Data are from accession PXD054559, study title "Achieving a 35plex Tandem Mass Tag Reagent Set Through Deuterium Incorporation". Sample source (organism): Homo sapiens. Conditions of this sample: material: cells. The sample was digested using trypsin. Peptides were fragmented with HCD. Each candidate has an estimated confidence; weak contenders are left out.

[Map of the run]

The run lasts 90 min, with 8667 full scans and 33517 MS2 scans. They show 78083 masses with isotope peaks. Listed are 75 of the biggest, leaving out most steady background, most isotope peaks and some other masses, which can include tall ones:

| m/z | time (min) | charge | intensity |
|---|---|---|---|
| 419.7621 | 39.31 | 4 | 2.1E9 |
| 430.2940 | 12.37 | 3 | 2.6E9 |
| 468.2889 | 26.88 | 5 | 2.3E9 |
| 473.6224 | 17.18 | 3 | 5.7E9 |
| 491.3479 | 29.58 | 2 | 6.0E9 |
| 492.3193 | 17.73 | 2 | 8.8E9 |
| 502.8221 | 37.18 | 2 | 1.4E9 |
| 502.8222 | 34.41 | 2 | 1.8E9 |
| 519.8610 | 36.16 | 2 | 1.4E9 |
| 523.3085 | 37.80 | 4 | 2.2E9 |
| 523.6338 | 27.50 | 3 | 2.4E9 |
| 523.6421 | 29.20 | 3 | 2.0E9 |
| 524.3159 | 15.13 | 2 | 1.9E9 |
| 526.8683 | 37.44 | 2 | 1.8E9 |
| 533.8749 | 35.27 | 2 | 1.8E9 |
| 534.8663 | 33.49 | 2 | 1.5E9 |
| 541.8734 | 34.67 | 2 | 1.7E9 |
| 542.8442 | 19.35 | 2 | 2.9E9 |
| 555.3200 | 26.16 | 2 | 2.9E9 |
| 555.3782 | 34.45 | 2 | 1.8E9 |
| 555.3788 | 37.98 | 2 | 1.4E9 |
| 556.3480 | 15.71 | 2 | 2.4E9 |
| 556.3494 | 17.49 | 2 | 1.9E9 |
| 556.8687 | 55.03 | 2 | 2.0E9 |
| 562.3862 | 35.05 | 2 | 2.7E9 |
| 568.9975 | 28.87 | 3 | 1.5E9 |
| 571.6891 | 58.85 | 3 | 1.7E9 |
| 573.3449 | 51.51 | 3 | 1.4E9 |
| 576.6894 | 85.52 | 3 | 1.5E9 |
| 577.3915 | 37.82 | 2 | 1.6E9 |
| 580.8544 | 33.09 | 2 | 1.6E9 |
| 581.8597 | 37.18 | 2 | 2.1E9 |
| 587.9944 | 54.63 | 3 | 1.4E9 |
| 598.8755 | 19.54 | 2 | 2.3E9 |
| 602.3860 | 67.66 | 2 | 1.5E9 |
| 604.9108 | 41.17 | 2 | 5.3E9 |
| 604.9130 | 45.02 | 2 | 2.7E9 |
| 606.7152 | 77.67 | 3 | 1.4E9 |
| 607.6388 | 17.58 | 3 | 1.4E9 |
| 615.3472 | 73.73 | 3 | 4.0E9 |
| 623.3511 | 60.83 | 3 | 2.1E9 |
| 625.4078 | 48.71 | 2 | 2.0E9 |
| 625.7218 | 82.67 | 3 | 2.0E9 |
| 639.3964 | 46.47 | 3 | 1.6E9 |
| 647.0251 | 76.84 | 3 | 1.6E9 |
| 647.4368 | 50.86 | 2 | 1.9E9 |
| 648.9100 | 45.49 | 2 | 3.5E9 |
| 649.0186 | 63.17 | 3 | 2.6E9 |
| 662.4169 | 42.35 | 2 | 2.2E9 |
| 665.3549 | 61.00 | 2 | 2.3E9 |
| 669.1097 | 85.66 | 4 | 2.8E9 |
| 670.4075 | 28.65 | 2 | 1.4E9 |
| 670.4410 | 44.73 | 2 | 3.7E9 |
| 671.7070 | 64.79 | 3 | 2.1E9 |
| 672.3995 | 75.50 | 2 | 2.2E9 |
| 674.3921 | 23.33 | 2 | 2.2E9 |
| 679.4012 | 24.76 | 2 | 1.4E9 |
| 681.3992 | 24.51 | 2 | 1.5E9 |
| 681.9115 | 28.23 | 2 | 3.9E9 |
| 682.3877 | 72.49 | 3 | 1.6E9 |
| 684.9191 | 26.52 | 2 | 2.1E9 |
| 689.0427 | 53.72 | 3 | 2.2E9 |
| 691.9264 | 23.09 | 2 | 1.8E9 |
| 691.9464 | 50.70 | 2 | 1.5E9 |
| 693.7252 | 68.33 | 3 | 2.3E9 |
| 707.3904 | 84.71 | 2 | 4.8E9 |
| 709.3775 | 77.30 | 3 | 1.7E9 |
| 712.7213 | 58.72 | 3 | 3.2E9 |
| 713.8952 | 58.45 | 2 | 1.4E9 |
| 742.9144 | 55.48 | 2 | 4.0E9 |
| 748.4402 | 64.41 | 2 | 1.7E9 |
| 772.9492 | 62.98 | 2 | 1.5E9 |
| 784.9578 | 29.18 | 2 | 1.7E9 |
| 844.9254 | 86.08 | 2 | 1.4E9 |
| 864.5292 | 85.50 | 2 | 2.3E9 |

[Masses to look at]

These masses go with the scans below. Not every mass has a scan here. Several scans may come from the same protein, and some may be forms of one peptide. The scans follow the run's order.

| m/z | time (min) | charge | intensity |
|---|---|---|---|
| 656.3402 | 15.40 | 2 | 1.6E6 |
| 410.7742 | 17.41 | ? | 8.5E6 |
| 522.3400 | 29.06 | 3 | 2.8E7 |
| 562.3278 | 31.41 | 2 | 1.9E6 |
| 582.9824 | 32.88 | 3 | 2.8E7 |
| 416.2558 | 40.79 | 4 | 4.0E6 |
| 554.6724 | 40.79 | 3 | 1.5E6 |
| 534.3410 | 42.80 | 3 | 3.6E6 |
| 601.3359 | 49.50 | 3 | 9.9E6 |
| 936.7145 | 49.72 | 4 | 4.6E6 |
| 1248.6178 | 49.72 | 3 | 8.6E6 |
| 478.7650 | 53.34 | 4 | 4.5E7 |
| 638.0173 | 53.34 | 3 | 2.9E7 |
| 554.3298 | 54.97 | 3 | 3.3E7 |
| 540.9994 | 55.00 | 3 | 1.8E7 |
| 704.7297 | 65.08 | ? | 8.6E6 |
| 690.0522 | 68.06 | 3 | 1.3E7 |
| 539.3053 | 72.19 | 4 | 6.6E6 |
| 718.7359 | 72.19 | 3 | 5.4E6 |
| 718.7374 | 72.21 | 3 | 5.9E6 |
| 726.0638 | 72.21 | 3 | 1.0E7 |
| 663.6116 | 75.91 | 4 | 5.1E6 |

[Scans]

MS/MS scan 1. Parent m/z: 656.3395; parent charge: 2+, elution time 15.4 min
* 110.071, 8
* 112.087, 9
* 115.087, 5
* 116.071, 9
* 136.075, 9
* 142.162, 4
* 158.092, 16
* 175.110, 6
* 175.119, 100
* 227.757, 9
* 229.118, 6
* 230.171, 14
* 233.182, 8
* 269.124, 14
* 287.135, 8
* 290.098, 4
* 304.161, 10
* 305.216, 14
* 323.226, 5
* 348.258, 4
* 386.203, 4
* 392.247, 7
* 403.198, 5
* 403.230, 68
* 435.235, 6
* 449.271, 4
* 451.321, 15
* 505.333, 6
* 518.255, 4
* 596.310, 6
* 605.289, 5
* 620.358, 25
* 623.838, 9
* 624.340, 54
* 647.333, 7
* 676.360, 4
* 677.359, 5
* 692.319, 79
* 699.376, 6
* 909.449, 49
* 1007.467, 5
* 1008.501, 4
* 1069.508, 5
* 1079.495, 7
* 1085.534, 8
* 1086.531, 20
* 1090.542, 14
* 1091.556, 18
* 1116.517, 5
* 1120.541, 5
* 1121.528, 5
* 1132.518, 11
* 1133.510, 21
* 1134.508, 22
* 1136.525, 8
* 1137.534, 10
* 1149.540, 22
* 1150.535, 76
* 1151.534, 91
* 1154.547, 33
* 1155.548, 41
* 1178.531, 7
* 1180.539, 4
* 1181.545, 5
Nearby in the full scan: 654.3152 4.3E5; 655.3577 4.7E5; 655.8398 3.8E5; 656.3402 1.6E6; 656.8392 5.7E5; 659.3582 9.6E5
Call: (tmtpro)-SLDSSDVER, 0.99
From: Cysteine protease ATG4B (ATG4B, Q9Y4P1)
Fragment matches: y1+ = 175.12, y6+ = 692.32, y3+ = 403.23, b6+ = 909.45, b3+ = 620.36, y1-NH3+ = 158.09, cleaved tag = 305.22, y2+ = 304.16, imm(R-NH3) = 112.09, y2-NH3+ = 287.14, parent-H2O++ = 647.33, b1+ = 392.25, b2+ = 505.33, y5+ = 605.29, int DSS = 290.10, y4+ = 518.26, y3-NH3+ = 386.20

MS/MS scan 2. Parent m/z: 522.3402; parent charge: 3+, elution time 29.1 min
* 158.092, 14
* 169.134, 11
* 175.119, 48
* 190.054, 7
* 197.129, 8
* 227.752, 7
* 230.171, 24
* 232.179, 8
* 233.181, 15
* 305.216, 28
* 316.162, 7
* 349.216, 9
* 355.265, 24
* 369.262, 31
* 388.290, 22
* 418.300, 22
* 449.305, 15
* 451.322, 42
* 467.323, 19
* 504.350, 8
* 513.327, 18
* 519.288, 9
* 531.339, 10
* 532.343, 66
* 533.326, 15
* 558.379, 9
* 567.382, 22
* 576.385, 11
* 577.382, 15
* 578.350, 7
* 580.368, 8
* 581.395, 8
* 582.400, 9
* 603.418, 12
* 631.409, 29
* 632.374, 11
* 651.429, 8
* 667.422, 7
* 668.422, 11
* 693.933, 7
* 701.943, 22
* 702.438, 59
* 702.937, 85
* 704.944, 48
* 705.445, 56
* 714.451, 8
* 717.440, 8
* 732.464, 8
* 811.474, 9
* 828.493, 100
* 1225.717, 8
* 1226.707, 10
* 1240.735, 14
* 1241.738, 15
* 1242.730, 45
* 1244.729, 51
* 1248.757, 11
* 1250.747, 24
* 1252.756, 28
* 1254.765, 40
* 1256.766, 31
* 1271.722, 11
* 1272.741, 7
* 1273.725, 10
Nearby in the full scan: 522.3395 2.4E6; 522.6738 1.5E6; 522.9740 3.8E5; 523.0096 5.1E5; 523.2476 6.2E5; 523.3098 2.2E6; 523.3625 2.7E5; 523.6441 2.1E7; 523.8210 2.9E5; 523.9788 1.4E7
Call: (tmtpro)-K(tmtpro)PVLSVSAR, 0.99
From: Cyclin-dependent kinase 2-interacting protein (CINP, Q9BW66)
Fragment matches: y8+ = 828.49, y1+ = 175.12, b1++ = 369.26, cleaved tag = 305.22, b5++ = 567.38, b3++ = 467.32, y1-NH3+ = 158.09, y6+ = 632.37, y5+ = 519.29, y8-NH3+ = 811.47, b5-H2O++ = 558.38, b7-H2O++ = 651.43, y3-NH3+ = 316.16

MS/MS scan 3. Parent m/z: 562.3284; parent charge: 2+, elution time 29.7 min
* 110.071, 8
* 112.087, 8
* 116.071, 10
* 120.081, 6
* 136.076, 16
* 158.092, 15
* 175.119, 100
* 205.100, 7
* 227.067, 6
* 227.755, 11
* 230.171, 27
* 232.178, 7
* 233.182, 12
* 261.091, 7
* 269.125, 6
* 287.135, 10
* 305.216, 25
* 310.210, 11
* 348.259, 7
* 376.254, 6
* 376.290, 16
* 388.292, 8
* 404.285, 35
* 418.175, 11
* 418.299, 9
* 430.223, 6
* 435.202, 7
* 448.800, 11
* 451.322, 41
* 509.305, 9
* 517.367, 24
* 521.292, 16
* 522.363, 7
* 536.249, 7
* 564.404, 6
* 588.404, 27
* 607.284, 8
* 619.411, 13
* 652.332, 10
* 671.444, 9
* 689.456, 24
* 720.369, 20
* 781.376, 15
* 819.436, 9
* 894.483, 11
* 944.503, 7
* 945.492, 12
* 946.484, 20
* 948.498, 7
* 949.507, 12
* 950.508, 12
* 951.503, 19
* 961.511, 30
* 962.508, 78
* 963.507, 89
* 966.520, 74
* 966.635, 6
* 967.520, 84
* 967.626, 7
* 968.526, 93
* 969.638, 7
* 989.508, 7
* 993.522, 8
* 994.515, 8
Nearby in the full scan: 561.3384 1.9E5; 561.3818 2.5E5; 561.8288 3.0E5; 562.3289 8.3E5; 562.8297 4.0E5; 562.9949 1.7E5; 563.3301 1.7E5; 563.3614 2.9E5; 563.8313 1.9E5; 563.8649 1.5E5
Call: (tmtpro)-VLATMER, 0.99
From: Alpha-catulin (CTNNAL1, Q9UBT7)
Fragment matches: y1+ = 175.12, b1+ = 404.29, b3+ = 588.40, cleaved tag = 305.22, b2+ = 517.37, b4+ = 689.46, y6+ = 720.37, a1+ = 376.29, y1-NH3+ = 158.09, y3-NH3+ = 418.18, y2-NH3+ = 287.14, b4-H2O+ = 671.44, imm(R-NH3) = 112.09, y5+ = 607.28, y3+ = 435.20, y4+ = 536.25

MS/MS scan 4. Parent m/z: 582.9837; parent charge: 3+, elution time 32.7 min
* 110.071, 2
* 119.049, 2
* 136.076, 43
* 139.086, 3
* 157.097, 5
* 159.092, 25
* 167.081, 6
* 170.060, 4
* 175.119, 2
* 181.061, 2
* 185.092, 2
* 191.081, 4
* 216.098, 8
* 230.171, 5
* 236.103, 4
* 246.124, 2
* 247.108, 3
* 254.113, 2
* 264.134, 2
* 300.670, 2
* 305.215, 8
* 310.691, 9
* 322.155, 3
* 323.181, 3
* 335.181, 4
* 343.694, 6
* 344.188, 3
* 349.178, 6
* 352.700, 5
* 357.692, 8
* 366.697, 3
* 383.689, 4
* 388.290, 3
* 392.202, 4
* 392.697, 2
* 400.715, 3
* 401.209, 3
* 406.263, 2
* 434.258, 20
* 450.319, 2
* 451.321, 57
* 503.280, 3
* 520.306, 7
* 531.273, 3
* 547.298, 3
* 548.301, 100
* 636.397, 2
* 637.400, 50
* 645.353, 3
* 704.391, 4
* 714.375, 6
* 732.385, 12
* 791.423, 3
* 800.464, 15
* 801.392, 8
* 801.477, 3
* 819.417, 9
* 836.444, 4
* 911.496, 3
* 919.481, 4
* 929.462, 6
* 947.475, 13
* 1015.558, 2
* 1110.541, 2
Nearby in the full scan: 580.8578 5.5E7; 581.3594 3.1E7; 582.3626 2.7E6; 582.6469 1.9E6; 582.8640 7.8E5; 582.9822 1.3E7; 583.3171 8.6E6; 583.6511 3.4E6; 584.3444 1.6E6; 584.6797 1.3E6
Call: (tmtpro)-ENPSSQYWK(tmtpro), 0.99
From: Geminin (GMNN, O75496)
Fragment matches: b2+ = 548.30, y1+ = 451.32, y2+ = 637.40, imm(Y) = 136.08, imm(W) = 159.09, b1+ = 434.26, y3+ = 800.46, b6+ = 947.48, b4+ = 732.39, y2-NH3++ = 310.69, b5+ = 819.42, int SQ = 216.10, cleaved tag = 305.22, a2+ = 520.31, b4-H2O+ = 714.38, int PS-H2O = 167.08, b6-H2O+ = 929.46, int PS-CO = 157.10, a4+ = 704.39, a6+ = 919.48, a5+ = 791.42, b2-NH3+ = 531.27, y4-NH3+ = 911.50, b3+ = 645.35, int PS = 185.09, a1+ = 406.26, b7+ = 1110.54, y5+ = 1015.56

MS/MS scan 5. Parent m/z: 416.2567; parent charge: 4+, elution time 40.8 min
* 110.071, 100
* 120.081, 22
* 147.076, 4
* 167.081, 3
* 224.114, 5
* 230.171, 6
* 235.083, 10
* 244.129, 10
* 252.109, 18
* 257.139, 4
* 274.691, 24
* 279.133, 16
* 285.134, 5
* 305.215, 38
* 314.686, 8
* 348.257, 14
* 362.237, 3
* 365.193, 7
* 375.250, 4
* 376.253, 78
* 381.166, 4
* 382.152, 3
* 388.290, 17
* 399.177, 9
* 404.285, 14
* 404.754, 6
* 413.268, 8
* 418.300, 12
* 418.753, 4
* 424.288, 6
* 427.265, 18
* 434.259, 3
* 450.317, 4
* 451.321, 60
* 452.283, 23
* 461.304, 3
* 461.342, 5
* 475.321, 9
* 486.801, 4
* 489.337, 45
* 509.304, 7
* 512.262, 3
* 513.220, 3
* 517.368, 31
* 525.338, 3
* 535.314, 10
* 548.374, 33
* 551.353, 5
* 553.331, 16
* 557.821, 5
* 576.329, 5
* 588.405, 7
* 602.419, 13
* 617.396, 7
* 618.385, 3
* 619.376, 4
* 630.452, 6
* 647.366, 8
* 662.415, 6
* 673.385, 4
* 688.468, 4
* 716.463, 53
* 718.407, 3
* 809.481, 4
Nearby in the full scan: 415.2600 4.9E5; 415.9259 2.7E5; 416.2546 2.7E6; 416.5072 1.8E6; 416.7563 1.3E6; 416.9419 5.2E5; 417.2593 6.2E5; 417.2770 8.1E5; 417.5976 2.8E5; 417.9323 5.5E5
Call: (tmtpro)-AIINHFNPK(tmtpro), 0.99
From: Armadillo-like helical domain-containing protein 3 (ARMH3, Q5T2E6)
Fragment matches: imm(H) = 110.07, b1+ = 376.25, y1+ = 451.32, b4+ = 716.46, b2+ = 489.34, cleaved tag = 305.22, y2+ = 548.37, y2++ = 274.69, imm(F) = 120.08, int NH = 252.11, b5++ = 427.27, a1+ = 348.26, b3+ = 602.42, int NHF = 399.18, int INH = 365.19, y3+ = 662.42, int NH-CO = 224.11, int HF = 285.13, b7++ = 557.82, a2+ = 461.34, int HF-CO = 257.14, b5-NH3++ = 418.75, y4+ = 809.48, a4+ = 688.47, int INHF = 512.26, int NHFN = 513.22

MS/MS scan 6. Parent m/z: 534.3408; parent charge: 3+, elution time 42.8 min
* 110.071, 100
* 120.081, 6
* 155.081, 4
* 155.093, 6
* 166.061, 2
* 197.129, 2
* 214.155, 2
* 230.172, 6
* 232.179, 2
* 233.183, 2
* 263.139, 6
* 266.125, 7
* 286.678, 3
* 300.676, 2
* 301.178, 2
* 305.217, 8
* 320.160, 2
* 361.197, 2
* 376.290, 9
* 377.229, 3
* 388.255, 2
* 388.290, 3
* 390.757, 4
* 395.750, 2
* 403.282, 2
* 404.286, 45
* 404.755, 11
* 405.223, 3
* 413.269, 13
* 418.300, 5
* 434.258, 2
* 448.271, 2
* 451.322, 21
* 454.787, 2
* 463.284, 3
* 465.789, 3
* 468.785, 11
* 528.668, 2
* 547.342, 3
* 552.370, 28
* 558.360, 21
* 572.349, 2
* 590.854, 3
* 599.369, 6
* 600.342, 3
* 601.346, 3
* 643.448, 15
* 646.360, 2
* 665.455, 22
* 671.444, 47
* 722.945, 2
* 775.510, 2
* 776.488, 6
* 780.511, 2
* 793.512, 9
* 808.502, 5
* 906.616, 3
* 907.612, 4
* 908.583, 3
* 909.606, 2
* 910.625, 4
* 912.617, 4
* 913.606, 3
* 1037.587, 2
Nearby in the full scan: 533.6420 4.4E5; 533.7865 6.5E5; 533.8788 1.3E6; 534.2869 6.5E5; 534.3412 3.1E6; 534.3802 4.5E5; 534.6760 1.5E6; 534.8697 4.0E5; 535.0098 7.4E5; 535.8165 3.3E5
Call: (tmtpro)-VPGLHQLTK(tmtpro), 0.99
From: Ribonuclease P protein subunit p25-like protein (RPP25L, Q8N5L8)
Fragment matches: imm(H) = 110.07, b4+ = 671.44, b1+ = 404.29, y2+ = 552.37, y3+ = 665.46, y1+ = 451.32, b3+ = 558.36, a4+ = 643.45, b5++ = 404.76, b6++ = 468.79, y4+ = 793.51, a1+ = 376.29, cleaved tag = 305.22, int HQ = 266.13, y4-NH3+ = 776.49, y8++ = 599.37, b5+ = 808.50, int PG = 155.08, y5++ = 465.79, int PGLH = 405.22, y8-NH3++ = 590.85, y4-H2O+ = 775.51, y4-H2O++ = 388.26, parent-NH3+++ = 528.67, b5-H2O++ = 395.75, a5+ = 780.51

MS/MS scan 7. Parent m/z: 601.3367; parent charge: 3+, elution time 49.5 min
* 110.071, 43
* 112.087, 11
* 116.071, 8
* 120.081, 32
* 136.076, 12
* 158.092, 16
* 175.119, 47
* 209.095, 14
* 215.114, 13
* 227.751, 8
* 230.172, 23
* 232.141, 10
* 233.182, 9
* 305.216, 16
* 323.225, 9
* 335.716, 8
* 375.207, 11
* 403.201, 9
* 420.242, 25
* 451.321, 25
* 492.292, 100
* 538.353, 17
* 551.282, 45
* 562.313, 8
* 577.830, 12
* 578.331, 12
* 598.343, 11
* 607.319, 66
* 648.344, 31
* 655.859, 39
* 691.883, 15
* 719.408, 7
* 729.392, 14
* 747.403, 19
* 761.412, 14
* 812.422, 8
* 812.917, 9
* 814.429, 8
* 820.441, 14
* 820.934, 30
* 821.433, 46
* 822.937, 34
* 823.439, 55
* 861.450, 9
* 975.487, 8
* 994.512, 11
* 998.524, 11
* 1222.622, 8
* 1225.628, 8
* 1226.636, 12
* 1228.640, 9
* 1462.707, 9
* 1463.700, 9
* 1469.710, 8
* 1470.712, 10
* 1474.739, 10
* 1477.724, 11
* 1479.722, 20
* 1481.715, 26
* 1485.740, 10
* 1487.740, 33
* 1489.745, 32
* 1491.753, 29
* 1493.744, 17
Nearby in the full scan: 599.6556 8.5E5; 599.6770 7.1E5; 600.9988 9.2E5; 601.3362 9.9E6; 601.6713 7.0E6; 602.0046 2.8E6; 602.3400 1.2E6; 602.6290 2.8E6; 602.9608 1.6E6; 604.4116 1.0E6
Call: (tmtpro)-DLDK(tmtpro)DDFLGR, 0.99
From: Extended synaptotagmin-1 (ESYT1, Q9BSJ8)
Fragment matches: y4+ = 492.29, y5+ = 607.32, y1+ = 175.12, b6++ = 655.86, imm(F) = 120.08, b3+ = 648.34, b1+ = 420.24, cleaved tag = 305.22, y1-NH3+ = 158.09, y9++ = 691.88, b7++ = 729.39, y2-NH3+ = 215.11, y7++ iso1 = 578.33, y7++ = 577.83, imm(R-NH3) = 112.09, b5++ = 598.34, y2+ = 232.14

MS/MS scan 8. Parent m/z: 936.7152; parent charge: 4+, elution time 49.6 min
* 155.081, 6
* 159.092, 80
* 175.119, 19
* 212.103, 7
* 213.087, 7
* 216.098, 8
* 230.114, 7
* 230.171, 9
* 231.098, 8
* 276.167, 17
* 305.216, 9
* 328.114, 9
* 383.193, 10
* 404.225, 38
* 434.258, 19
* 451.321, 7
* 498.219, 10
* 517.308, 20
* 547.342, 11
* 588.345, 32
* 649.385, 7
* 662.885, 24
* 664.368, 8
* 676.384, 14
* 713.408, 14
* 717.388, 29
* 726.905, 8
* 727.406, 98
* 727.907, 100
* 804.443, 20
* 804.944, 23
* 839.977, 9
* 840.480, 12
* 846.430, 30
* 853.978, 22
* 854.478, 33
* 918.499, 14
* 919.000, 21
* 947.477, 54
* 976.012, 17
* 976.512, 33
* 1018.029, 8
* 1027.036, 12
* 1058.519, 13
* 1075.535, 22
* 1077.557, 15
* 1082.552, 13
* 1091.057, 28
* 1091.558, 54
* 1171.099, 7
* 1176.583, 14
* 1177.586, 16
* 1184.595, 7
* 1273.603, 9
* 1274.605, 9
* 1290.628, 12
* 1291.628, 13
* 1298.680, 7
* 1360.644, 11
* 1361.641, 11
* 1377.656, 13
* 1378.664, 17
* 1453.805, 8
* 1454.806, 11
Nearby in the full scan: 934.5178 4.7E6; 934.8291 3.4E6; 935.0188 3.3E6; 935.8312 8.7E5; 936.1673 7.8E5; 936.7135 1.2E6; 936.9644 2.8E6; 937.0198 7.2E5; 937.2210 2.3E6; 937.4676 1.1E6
Call: (tmtpro)-EIEESK(tmtpro)EPGVEDTEWSNTQTEEAIQTR, 0.99
From: Serine/threonine-protein kinase VRK1 (VRK1, Q99986)
Fragment matches: b7++ iso1 = 727.91, b7++ = 727.41, imm(W) = 159.09, b14++ iso1 = 1091.56, y8+ = 947.48, y3+ = 404.23, b10++ iso1 = 854.48, b12++ iso1 = 976.51, y5+ = 588.35, y7+ = 846.43, y6+ = 717.39, b14++ = 1091.06, b6++ = 662.89, b9++ iso1 = 804.94, y9+ = 1075.54, b10++ = 853.98, b11++ iso1 = 919.00, b9++ = 804.44, y4+ = 517.31, y1+ = 175.12, b1+ = 434.26, y12+ iso1 = 1378.66, y2+ = 276.17, b12++ = 976.01, y10+ iso1 = 1177.59, b3+ = 676.38, b11++ = 918.50, y10+ = 1176.58, y12+ = 1377.66, y9-NH3+ = 1058.52, b14-NH3++ = 1082.55, y11+ iso1 = 1291.63, y11+ = 1290.63, y12-NH3+ iso1 = 1361.64, b2+ = 547.34, y12-NH3+ = 1360.64, b7+ iso1 = 1454.81, int PGVED = 498.22, int EPGV = 383.19, cleaved tag = 305.22, y11-NH3+ iso1 = 1274.61, y11-NH3+ = 1273.60, b7+ = 1453.81, b13-NH3++ = 1018.03, int NT = 216.10, int TE = 231.10, int ESK(tmtpro) = 649.39, int TQ-H2O = 212.10, int TE-H2O = 213.09, int TQ = 230.11, int PG = 155.08

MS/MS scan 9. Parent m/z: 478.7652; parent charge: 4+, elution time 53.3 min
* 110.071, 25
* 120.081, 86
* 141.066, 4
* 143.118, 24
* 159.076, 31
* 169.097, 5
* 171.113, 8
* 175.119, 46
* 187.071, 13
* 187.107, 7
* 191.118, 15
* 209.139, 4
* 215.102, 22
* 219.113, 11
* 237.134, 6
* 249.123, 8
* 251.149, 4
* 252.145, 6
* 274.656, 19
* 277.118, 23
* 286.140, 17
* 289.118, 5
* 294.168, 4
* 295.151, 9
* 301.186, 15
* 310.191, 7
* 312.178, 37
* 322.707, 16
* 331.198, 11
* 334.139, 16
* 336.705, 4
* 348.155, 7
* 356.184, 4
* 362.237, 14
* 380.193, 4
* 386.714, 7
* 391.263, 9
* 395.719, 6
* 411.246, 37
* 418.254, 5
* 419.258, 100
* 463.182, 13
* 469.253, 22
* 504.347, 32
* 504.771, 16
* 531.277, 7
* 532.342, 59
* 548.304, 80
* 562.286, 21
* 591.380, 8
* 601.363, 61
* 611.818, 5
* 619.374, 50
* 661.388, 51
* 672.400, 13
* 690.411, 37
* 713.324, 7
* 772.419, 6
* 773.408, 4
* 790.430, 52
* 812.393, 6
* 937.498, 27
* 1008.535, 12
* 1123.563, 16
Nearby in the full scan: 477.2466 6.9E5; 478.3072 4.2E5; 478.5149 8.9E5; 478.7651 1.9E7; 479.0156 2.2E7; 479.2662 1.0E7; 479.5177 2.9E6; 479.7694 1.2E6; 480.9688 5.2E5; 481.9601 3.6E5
Call: (tmtpro)-GGLSAVDAFEIHVHR, 0.99
From: Dystroglycan 1 (DAG1, Q14118)
Fragment matches: b2+ = 419.26, imm(F) = 120.08, y4+ = 548.30, b4-H2O+ = 601.36, b3+ = 532.34, y6+ = 790.43, y5+ = 661.39, b4+ = 619.37, y1+ = 175.12, b5+ = 690.41, y2+ = 312.18, y3+ = 411.25, a3+ = 504.35, int SA = 159.08, y7+ = 937.50, imm(H) = 110.07, int GL-CO = 143.12, int FE = 277.12, y7++ = 469.25, int VD = 215.10, y9++ = 562.29, y4++ = 274.66, int AVD = 286.14, y8++ = 504.77, y9+ = 1123.56, int DAF = 334.14, int AF-CO = 191.12, b1+ = 362.24, int DA = 187.07, int DAFE = 463.18, b5-H2O+ = 672.40, y8+ = 1008.54, y5++ = 331.20, int AF = 219.11, y2-NH3+ = 295.15, a2+ = 391.26, a4+ = 591.38, int FE-CO = 249.12, int GL = 171.11, y4-NH3+ = 531.28, y6-H2O++ = 386.71, int AFE = 348.16, int VD-CO = 187.11, int HV = 237.13, y6++ = 395.72, y6-H2O+ = 772.42, y10++ = 611.82, int HV-CO = 209.14, y6-NH3+ = 773.41, int EIH = 380.19, int SA-H2O = 141.07, int IH = 251.15, y2-H2O+ = 294.17

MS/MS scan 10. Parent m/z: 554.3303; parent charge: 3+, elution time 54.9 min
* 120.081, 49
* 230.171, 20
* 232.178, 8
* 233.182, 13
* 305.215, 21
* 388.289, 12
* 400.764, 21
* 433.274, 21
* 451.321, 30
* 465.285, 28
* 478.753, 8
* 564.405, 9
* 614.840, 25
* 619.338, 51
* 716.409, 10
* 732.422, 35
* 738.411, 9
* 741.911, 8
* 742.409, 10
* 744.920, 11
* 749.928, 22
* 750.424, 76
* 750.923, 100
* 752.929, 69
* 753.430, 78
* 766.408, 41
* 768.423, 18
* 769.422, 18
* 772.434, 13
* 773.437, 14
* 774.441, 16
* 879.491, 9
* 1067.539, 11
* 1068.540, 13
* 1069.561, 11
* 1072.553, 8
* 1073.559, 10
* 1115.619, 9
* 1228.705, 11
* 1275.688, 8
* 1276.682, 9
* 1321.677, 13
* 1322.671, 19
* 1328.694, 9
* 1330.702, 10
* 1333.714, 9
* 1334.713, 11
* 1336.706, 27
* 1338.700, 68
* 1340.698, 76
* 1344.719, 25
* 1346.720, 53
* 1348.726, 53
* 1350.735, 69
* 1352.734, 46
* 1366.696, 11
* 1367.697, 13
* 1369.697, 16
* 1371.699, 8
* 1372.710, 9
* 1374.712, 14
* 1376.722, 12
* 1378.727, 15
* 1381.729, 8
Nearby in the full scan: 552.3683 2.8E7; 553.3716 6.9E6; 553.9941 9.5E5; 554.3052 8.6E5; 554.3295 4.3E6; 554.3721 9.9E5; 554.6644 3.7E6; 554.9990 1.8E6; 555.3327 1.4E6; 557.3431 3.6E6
Call: (tmtpro)-QLADETLLK(tmtpro) and a sodium ion in place of a proton (+21.982 Da), position not fixed by the fragments, 0.40 / something unlisted, 0.60
From: Lamin-B1 (LMNB1, P20700), if the peptide is right
Fragment matches: b4+ = 732.42, y1+ = 451.32, y5++ = 465.29, cleaved tag = 305.22, b1+ = 433.27, y8+ = 1228.71, y2+ = 564.41, y7+ = 1115.62

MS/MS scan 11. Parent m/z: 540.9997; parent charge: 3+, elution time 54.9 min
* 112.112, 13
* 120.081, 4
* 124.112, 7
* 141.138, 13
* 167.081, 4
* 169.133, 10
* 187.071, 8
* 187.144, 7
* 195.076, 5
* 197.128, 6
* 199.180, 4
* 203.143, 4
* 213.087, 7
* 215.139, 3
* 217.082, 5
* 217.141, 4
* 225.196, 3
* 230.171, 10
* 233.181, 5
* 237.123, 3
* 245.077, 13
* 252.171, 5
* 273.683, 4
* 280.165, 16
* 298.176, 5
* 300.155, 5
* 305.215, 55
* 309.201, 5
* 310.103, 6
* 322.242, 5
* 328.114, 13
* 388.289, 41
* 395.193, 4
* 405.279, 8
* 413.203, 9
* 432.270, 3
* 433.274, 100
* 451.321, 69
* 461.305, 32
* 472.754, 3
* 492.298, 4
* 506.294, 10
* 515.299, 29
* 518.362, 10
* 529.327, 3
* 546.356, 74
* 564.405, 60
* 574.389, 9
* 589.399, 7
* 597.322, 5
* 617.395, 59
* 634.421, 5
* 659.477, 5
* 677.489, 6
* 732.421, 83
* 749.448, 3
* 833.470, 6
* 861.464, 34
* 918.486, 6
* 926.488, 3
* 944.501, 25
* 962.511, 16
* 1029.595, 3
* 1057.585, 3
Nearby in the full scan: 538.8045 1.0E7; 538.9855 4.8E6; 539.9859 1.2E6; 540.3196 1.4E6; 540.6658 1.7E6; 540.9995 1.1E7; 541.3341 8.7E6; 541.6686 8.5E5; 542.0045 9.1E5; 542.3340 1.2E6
Call: (tmtpro)-QLADET(-h2o)LLK(tmtpro), 0.90
From: Lamin-B1 (LMNB1, P20700)
Fragment matches: b1+ = 433.27, b4+ = 732.42, b2+ = 546.36, y1+ = 451.32, y2+ = 564.41, b3+ = 617.40, cleaved tag = 305.22, b5+ = 861.46, b6+ = 944.50, int DE = 245.08, int DET(-h2o) = 328.11, a2+ = 518.36, int T(-h2o)L-CO = 169.13, a1+ = 405.28, int AD = 187.07, int ET(-h2o) = 213.09, a3+ = 589.40, int T(-h2o)L = 197.13, y3+ = 677.49, a5+ = 833.47, int DET(-h2o)-H2O = 310.10, y3-H2O+ = 659.48, int LAD = 300.16, int ET(-h2o)-H2O = 195.08, int DE-CO = 217.08, b7+ = 1057.59, b2-NH3+ = 529.33, b6-H2O+ = 926.49, a7+ = 1029.60

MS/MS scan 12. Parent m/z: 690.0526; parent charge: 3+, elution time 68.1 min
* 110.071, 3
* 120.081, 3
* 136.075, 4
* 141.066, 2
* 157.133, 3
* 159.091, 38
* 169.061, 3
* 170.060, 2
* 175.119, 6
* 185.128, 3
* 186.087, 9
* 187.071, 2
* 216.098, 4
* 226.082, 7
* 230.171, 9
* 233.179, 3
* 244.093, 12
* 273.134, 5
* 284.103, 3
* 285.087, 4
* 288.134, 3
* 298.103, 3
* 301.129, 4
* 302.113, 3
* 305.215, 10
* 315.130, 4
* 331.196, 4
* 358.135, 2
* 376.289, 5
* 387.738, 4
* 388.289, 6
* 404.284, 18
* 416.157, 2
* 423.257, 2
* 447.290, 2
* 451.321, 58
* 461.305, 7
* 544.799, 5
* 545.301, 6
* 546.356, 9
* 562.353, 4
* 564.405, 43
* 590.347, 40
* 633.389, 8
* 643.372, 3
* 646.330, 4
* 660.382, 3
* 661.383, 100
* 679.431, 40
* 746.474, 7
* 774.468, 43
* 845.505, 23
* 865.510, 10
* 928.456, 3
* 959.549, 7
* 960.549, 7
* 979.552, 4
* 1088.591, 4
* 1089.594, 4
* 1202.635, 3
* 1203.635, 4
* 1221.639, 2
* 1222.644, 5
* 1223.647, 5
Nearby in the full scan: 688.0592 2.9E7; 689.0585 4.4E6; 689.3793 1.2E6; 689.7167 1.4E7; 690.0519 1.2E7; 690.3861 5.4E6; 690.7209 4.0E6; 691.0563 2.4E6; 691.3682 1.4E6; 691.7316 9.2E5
Call: (tmtpro)-VGEAIANENWDLK(tmtpro) at M+1, 0.99
From: Alpha-catulin (CTNNAL1, Q9UBT7)
Fragment matches: b4+ = 661.38, y1+ = 451.32, y2+ = 564.41, b5+ = 774.47, y3+ = 679.43, b3+ = 590.35, imm(W) = 159.09, b6+ = 845.51, b1+ = 404.28, int NE = 244.09, cleaved tag = 305.22, y4+ = 865.51, int AN = 186.09, a4+ = 633.39, int NE-H2O = 226.08, a5+ = 746.47, b7+ iso1 = 960.55, b2+ = 461.31, b7+ = 959.55, int NW-CO = 273.13, y7+ iso1 = 1223.65, a1+ = 376.29, y7+ = 1222.64, y5+ = 979.55, b9+ iso1 = 1203.64, b8+ iso1 = 1089.59, a3+ = 562.35, b8+ = 1088.59, int ANE = 315.13, int NE-CO = 216.10, int NW = 301.13, int GE-H2O = 169.06, b9+ = 1202.64, int WD = 302.11, int AI-CO = 157.13, int AI = 185.13, b4-H2O+ = 643.37, int NEN = 358.14, int GE = 187.07, int NWD = 416.16

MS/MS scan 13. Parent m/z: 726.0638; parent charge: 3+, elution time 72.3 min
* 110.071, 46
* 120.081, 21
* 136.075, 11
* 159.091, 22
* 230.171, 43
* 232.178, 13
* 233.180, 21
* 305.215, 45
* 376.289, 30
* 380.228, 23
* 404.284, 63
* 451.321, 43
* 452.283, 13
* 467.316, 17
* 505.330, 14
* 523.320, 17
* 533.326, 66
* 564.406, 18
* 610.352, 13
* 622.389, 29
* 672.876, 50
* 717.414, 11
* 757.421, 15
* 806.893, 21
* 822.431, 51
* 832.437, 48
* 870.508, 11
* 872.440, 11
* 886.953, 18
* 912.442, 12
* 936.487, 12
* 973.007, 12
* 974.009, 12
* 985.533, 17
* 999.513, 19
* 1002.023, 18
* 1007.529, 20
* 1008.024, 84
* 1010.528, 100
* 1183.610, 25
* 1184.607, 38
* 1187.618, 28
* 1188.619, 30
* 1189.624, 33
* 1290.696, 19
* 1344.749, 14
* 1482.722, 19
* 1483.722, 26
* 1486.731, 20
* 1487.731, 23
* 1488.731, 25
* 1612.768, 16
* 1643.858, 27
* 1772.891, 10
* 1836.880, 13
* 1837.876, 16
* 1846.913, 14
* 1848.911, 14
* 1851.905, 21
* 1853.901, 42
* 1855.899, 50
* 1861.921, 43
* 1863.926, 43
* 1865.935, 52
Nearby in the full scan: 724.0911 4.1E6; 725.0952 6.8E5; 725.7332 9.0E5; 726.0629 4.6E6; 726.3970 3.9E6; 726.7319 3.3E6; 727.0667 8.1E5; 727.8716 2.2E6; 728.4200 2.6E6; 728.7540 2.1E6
Call: (tmtpro)-VEPSDNGPLFTELK(tmtpro), carrying a sodium ion in place of a proton (+21.982 Da) at an undetermined site, 0.40 / something unlisted, 0.60
From: Serine/threonine-protein kinase VRK1 (VRK1, Q99986), if the peptide is right
Fragment matches: b2+ = 533.33, b1+ = 404.28, y12++ = 822.43, y9++ = 672.88, b5+ = 832.44, cleaved tag = 305.22, y1+ = 451.32, a1+ = 376.29, y12+ = 1643.86, imm(F) = 120.08, y13++ = 886.95, y2+ = 564.41, b12+ = 1612.77, a2+ = 505.33, y9+ = 1344.75, b4+ = 717.41, y13+ = 1772.89

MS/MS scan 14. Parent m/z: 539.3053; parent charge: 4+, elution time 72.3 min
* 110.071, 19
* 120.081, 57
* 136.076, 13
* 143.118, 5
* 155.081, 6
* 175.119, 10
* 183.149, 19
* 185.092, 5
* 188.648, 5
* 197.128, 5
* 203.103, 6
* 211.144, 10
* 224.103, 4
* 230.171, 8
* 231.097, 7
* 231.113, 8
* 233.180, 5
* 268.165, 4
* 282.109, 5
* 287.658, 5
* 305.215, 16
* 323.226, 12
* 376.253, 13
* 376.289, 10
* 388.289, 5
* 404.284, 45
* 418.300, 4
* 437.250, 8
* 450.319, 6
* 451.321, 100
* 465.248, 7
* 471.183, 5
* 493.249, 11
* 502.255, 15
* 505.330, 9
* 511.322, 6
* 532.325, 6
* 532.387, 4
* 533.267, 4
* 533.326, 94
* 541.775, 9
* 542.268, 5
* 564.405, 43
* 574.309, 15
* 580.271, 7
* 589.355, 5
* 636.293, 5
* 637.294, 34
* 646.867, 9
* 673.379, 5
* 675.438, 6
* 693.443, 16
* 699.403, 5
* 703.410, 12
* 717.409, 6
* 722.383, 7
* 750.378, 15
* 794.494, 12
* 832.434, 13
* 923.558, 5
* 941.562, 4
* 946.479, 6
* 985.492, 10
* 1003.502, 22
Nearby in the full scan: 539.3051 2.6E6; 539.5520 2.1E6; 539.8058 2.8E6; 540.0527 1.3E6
Call: (tmtpro)-VEPSDNGPLFTELK(tmtpro), 0.99
From: Serine/threonine-protein kinase VRK1 (VRK1, Q99986)
Fragment matches: y1+ = 451.32, b2+ = 533.33, imm(F) = 120.08, b1+ = 404.28, y2+ = 564.41, b7+ = 1003.50, int PL-CO = 183.15, y3+ = 693.44, cleaved tag = 305.22, b5+ = 832.43, y4+ = 794.49, b7-H2O+ = 985.49, int PL = 211.14, a1+ = 376.29, a2+ = 505.33, int TE = 231.10, b4+ = 717.41, y3-H2O+ = 675.44, b6+ = 946.48, int TE-CO = 203.10, int GP = 155.08, b4-H2O+ = 699.40, int PSDNG = 471.18, int PS = 185.09, y5-H2O+ = 923.56, int GPL = 268.17, y5+ = 941.56

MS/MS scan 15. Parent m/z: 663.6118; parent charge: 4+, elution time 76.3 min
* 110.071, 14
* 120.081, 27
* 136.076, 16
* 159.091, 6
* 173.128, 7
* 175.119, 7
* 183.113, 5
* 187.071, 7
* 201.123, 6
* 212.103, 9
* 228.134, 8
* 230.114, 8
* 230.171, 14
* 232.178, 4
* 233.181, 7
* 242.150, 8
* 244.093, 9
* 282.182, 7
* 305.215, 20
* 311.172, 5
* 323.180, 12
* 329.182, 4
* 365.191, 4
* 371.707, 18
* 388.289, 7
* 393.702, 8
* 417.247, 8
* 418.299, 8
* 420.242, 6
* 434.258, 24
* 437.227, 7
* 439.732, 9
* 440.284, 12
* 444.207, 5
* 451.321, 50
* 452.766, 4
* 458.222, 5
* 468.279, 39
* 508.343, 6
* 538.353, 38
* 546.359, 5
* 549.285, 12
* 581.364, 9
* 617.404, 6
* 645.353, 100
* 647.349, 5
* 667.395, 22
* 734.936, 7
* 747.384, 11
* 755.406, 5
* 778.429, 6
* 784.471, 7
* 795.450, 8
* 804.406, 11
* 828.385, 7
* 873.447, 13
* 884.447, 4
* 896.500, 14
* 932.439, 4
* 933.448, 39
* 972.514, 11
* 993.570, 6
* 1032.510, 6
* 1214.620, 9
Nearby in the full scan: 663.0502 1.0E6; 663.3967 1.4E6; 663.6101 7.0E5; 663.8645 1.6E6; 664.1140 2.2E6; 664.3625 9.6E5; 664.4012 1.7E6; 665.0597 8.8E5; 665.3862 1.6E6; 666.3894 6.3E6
Call: (tmtpro)-EPNPMVQLSIQDVTQESK(tmtpro), 0.99
From: Extended synaptotagmin-1 (ESYT1, Q9BSJ8)
Fragment matches: b3+ = 645.35, y1+ = 451.32, y2+ = 538.35, b1+ = 434.26, y3+ = 667.40, cleaved tag = 305.22, y5+ = 896.50, b5+ = 873.45, b6+ = 972.51, y4+ = 795.45, y4-NH3+ = 778.43, int VTQE = 458.22, int QLS-H2O = 311.17, int SIQD = 444.21, int QLS = 329.18

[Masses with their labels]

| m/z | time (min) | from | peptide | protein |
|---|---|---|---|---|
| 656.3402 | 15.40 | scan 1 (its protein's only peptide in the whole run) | (tmtpro)-SLDSSDVER | ATG4B (rests on one peptide) |
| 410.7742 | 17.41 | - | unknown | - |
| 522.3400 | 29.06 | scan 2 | (tmtpro)-K(tmtpro)PVLSVSAR | CINP |
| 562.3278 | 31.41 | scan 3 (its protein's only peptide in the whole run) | (tmtpro)-VLATMER | CTNNAL1 (rests on one peptide) |
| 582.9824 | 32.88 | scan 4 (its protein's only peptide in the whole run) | (tmtpro)-ENPSSQYWK(tmtpro) | GMNN (rests on one peptide) |
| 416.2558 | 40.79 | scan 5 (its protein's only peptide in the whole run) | (tmtpro)-AIINHFNPK(tmtpro) | ARMH3 (rests on one peptide) |
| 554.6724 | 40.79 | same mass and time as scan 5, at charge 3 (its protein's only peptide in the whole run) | (tmtpro)-AIINHFNPK(tmtpro) | ARMH3 (rests on one peptide) |
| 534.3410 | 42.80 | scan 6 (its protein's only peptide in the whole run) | (tmtpro)-VPGLHQLTK(tmtpro) | RPP25L (rests on one peptide) |
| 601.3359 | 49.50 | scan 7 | (tmtpro)-DLDK(tmtpro)DDFLGR | ESYT1 |
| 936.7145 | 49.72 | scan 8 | (tmtpro)-EIEESK(tmtpro)EPGVEDTEWSNTQTEEAIQTR | VRK1 |
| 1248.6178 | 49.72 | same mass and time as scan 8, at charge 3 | (tmtpro)-EIEESK(tmtpro)EPGVEDTEWSNTQTEEAIQTR | VRK1 |
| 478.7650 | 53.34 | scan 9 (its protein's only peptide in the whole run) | (tmtpro)-GGLSAVDAFEIHVHR | DAG1 (rests on one peptide) |
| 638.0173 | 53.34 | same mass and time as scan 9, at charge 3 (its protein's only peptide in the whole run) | (tmtpro)-GGLSAVDAFEIHVHR | DAG1 (rests on one peptide) |
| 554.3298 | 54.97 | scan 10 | (tmtpro)-QLADETLLK(tmtpro) plus a sodium ion in place of a proton (+21.982 Da), site not determined (only a guess) | LMNB1, if the peptide is right |
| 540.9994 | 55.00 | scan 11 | (tmtpro)-QLADET(-h2o)LLK(tmtpro) | LMNB1 |
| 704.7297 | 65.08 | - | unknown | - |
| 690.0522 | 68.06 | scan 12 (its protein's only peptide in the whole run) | (tmtpro)-VGEAIANENWDLK(tmtpro) at M+1 | CTNNAL1 (rests on one peptide) |
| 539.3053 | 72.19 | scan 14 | (tmtpro)-VEPSDNGPLFTELK(tmtpro) | VRK1 |
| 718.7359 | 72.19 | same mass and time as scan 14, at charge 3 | (tmtpro)-VEPSDNGPLFTELK(tmtpro) | VRK1 |
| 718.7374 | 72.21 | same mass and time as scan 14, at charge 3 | (tmtpro)-VEPSDNGPLFTELK(tmtpro) | VRK1 |
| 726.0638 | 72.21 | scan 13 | (tmtpro)-VEPSDNGPLFTELK(tmtpro) with a sodium ion in place of a proton (+21.982 Da); the site is not settled (only a guess) | VRK1, if the peptide is right |
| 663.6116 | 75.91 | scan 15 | (tmtpro)-EPNPMVQLSIQDVTQESK(tmtpro) | ESYT1 |

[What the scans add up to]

- Scans 3 and 12: 2 peptides of Alpha-catulin (CTNNAL1, Q9UBT7). These scans cover residues 85-97 and 174-180 of its 734 residues.
- Scans 7 and 15: 2 peptides of Extended synaptotagmin-1 (ESYT1, Q9BSJ8). These scans cover residues 498-515 and 724-733 of its 1104 residues.
- Scans 8 and 14: 2 peptides of Serine/threonine-protein kinase VRK1 (VRK1, Q99986). These scans cover residues 72-85 and 361-387 of its 396 residues. Scan 13 may belong here too.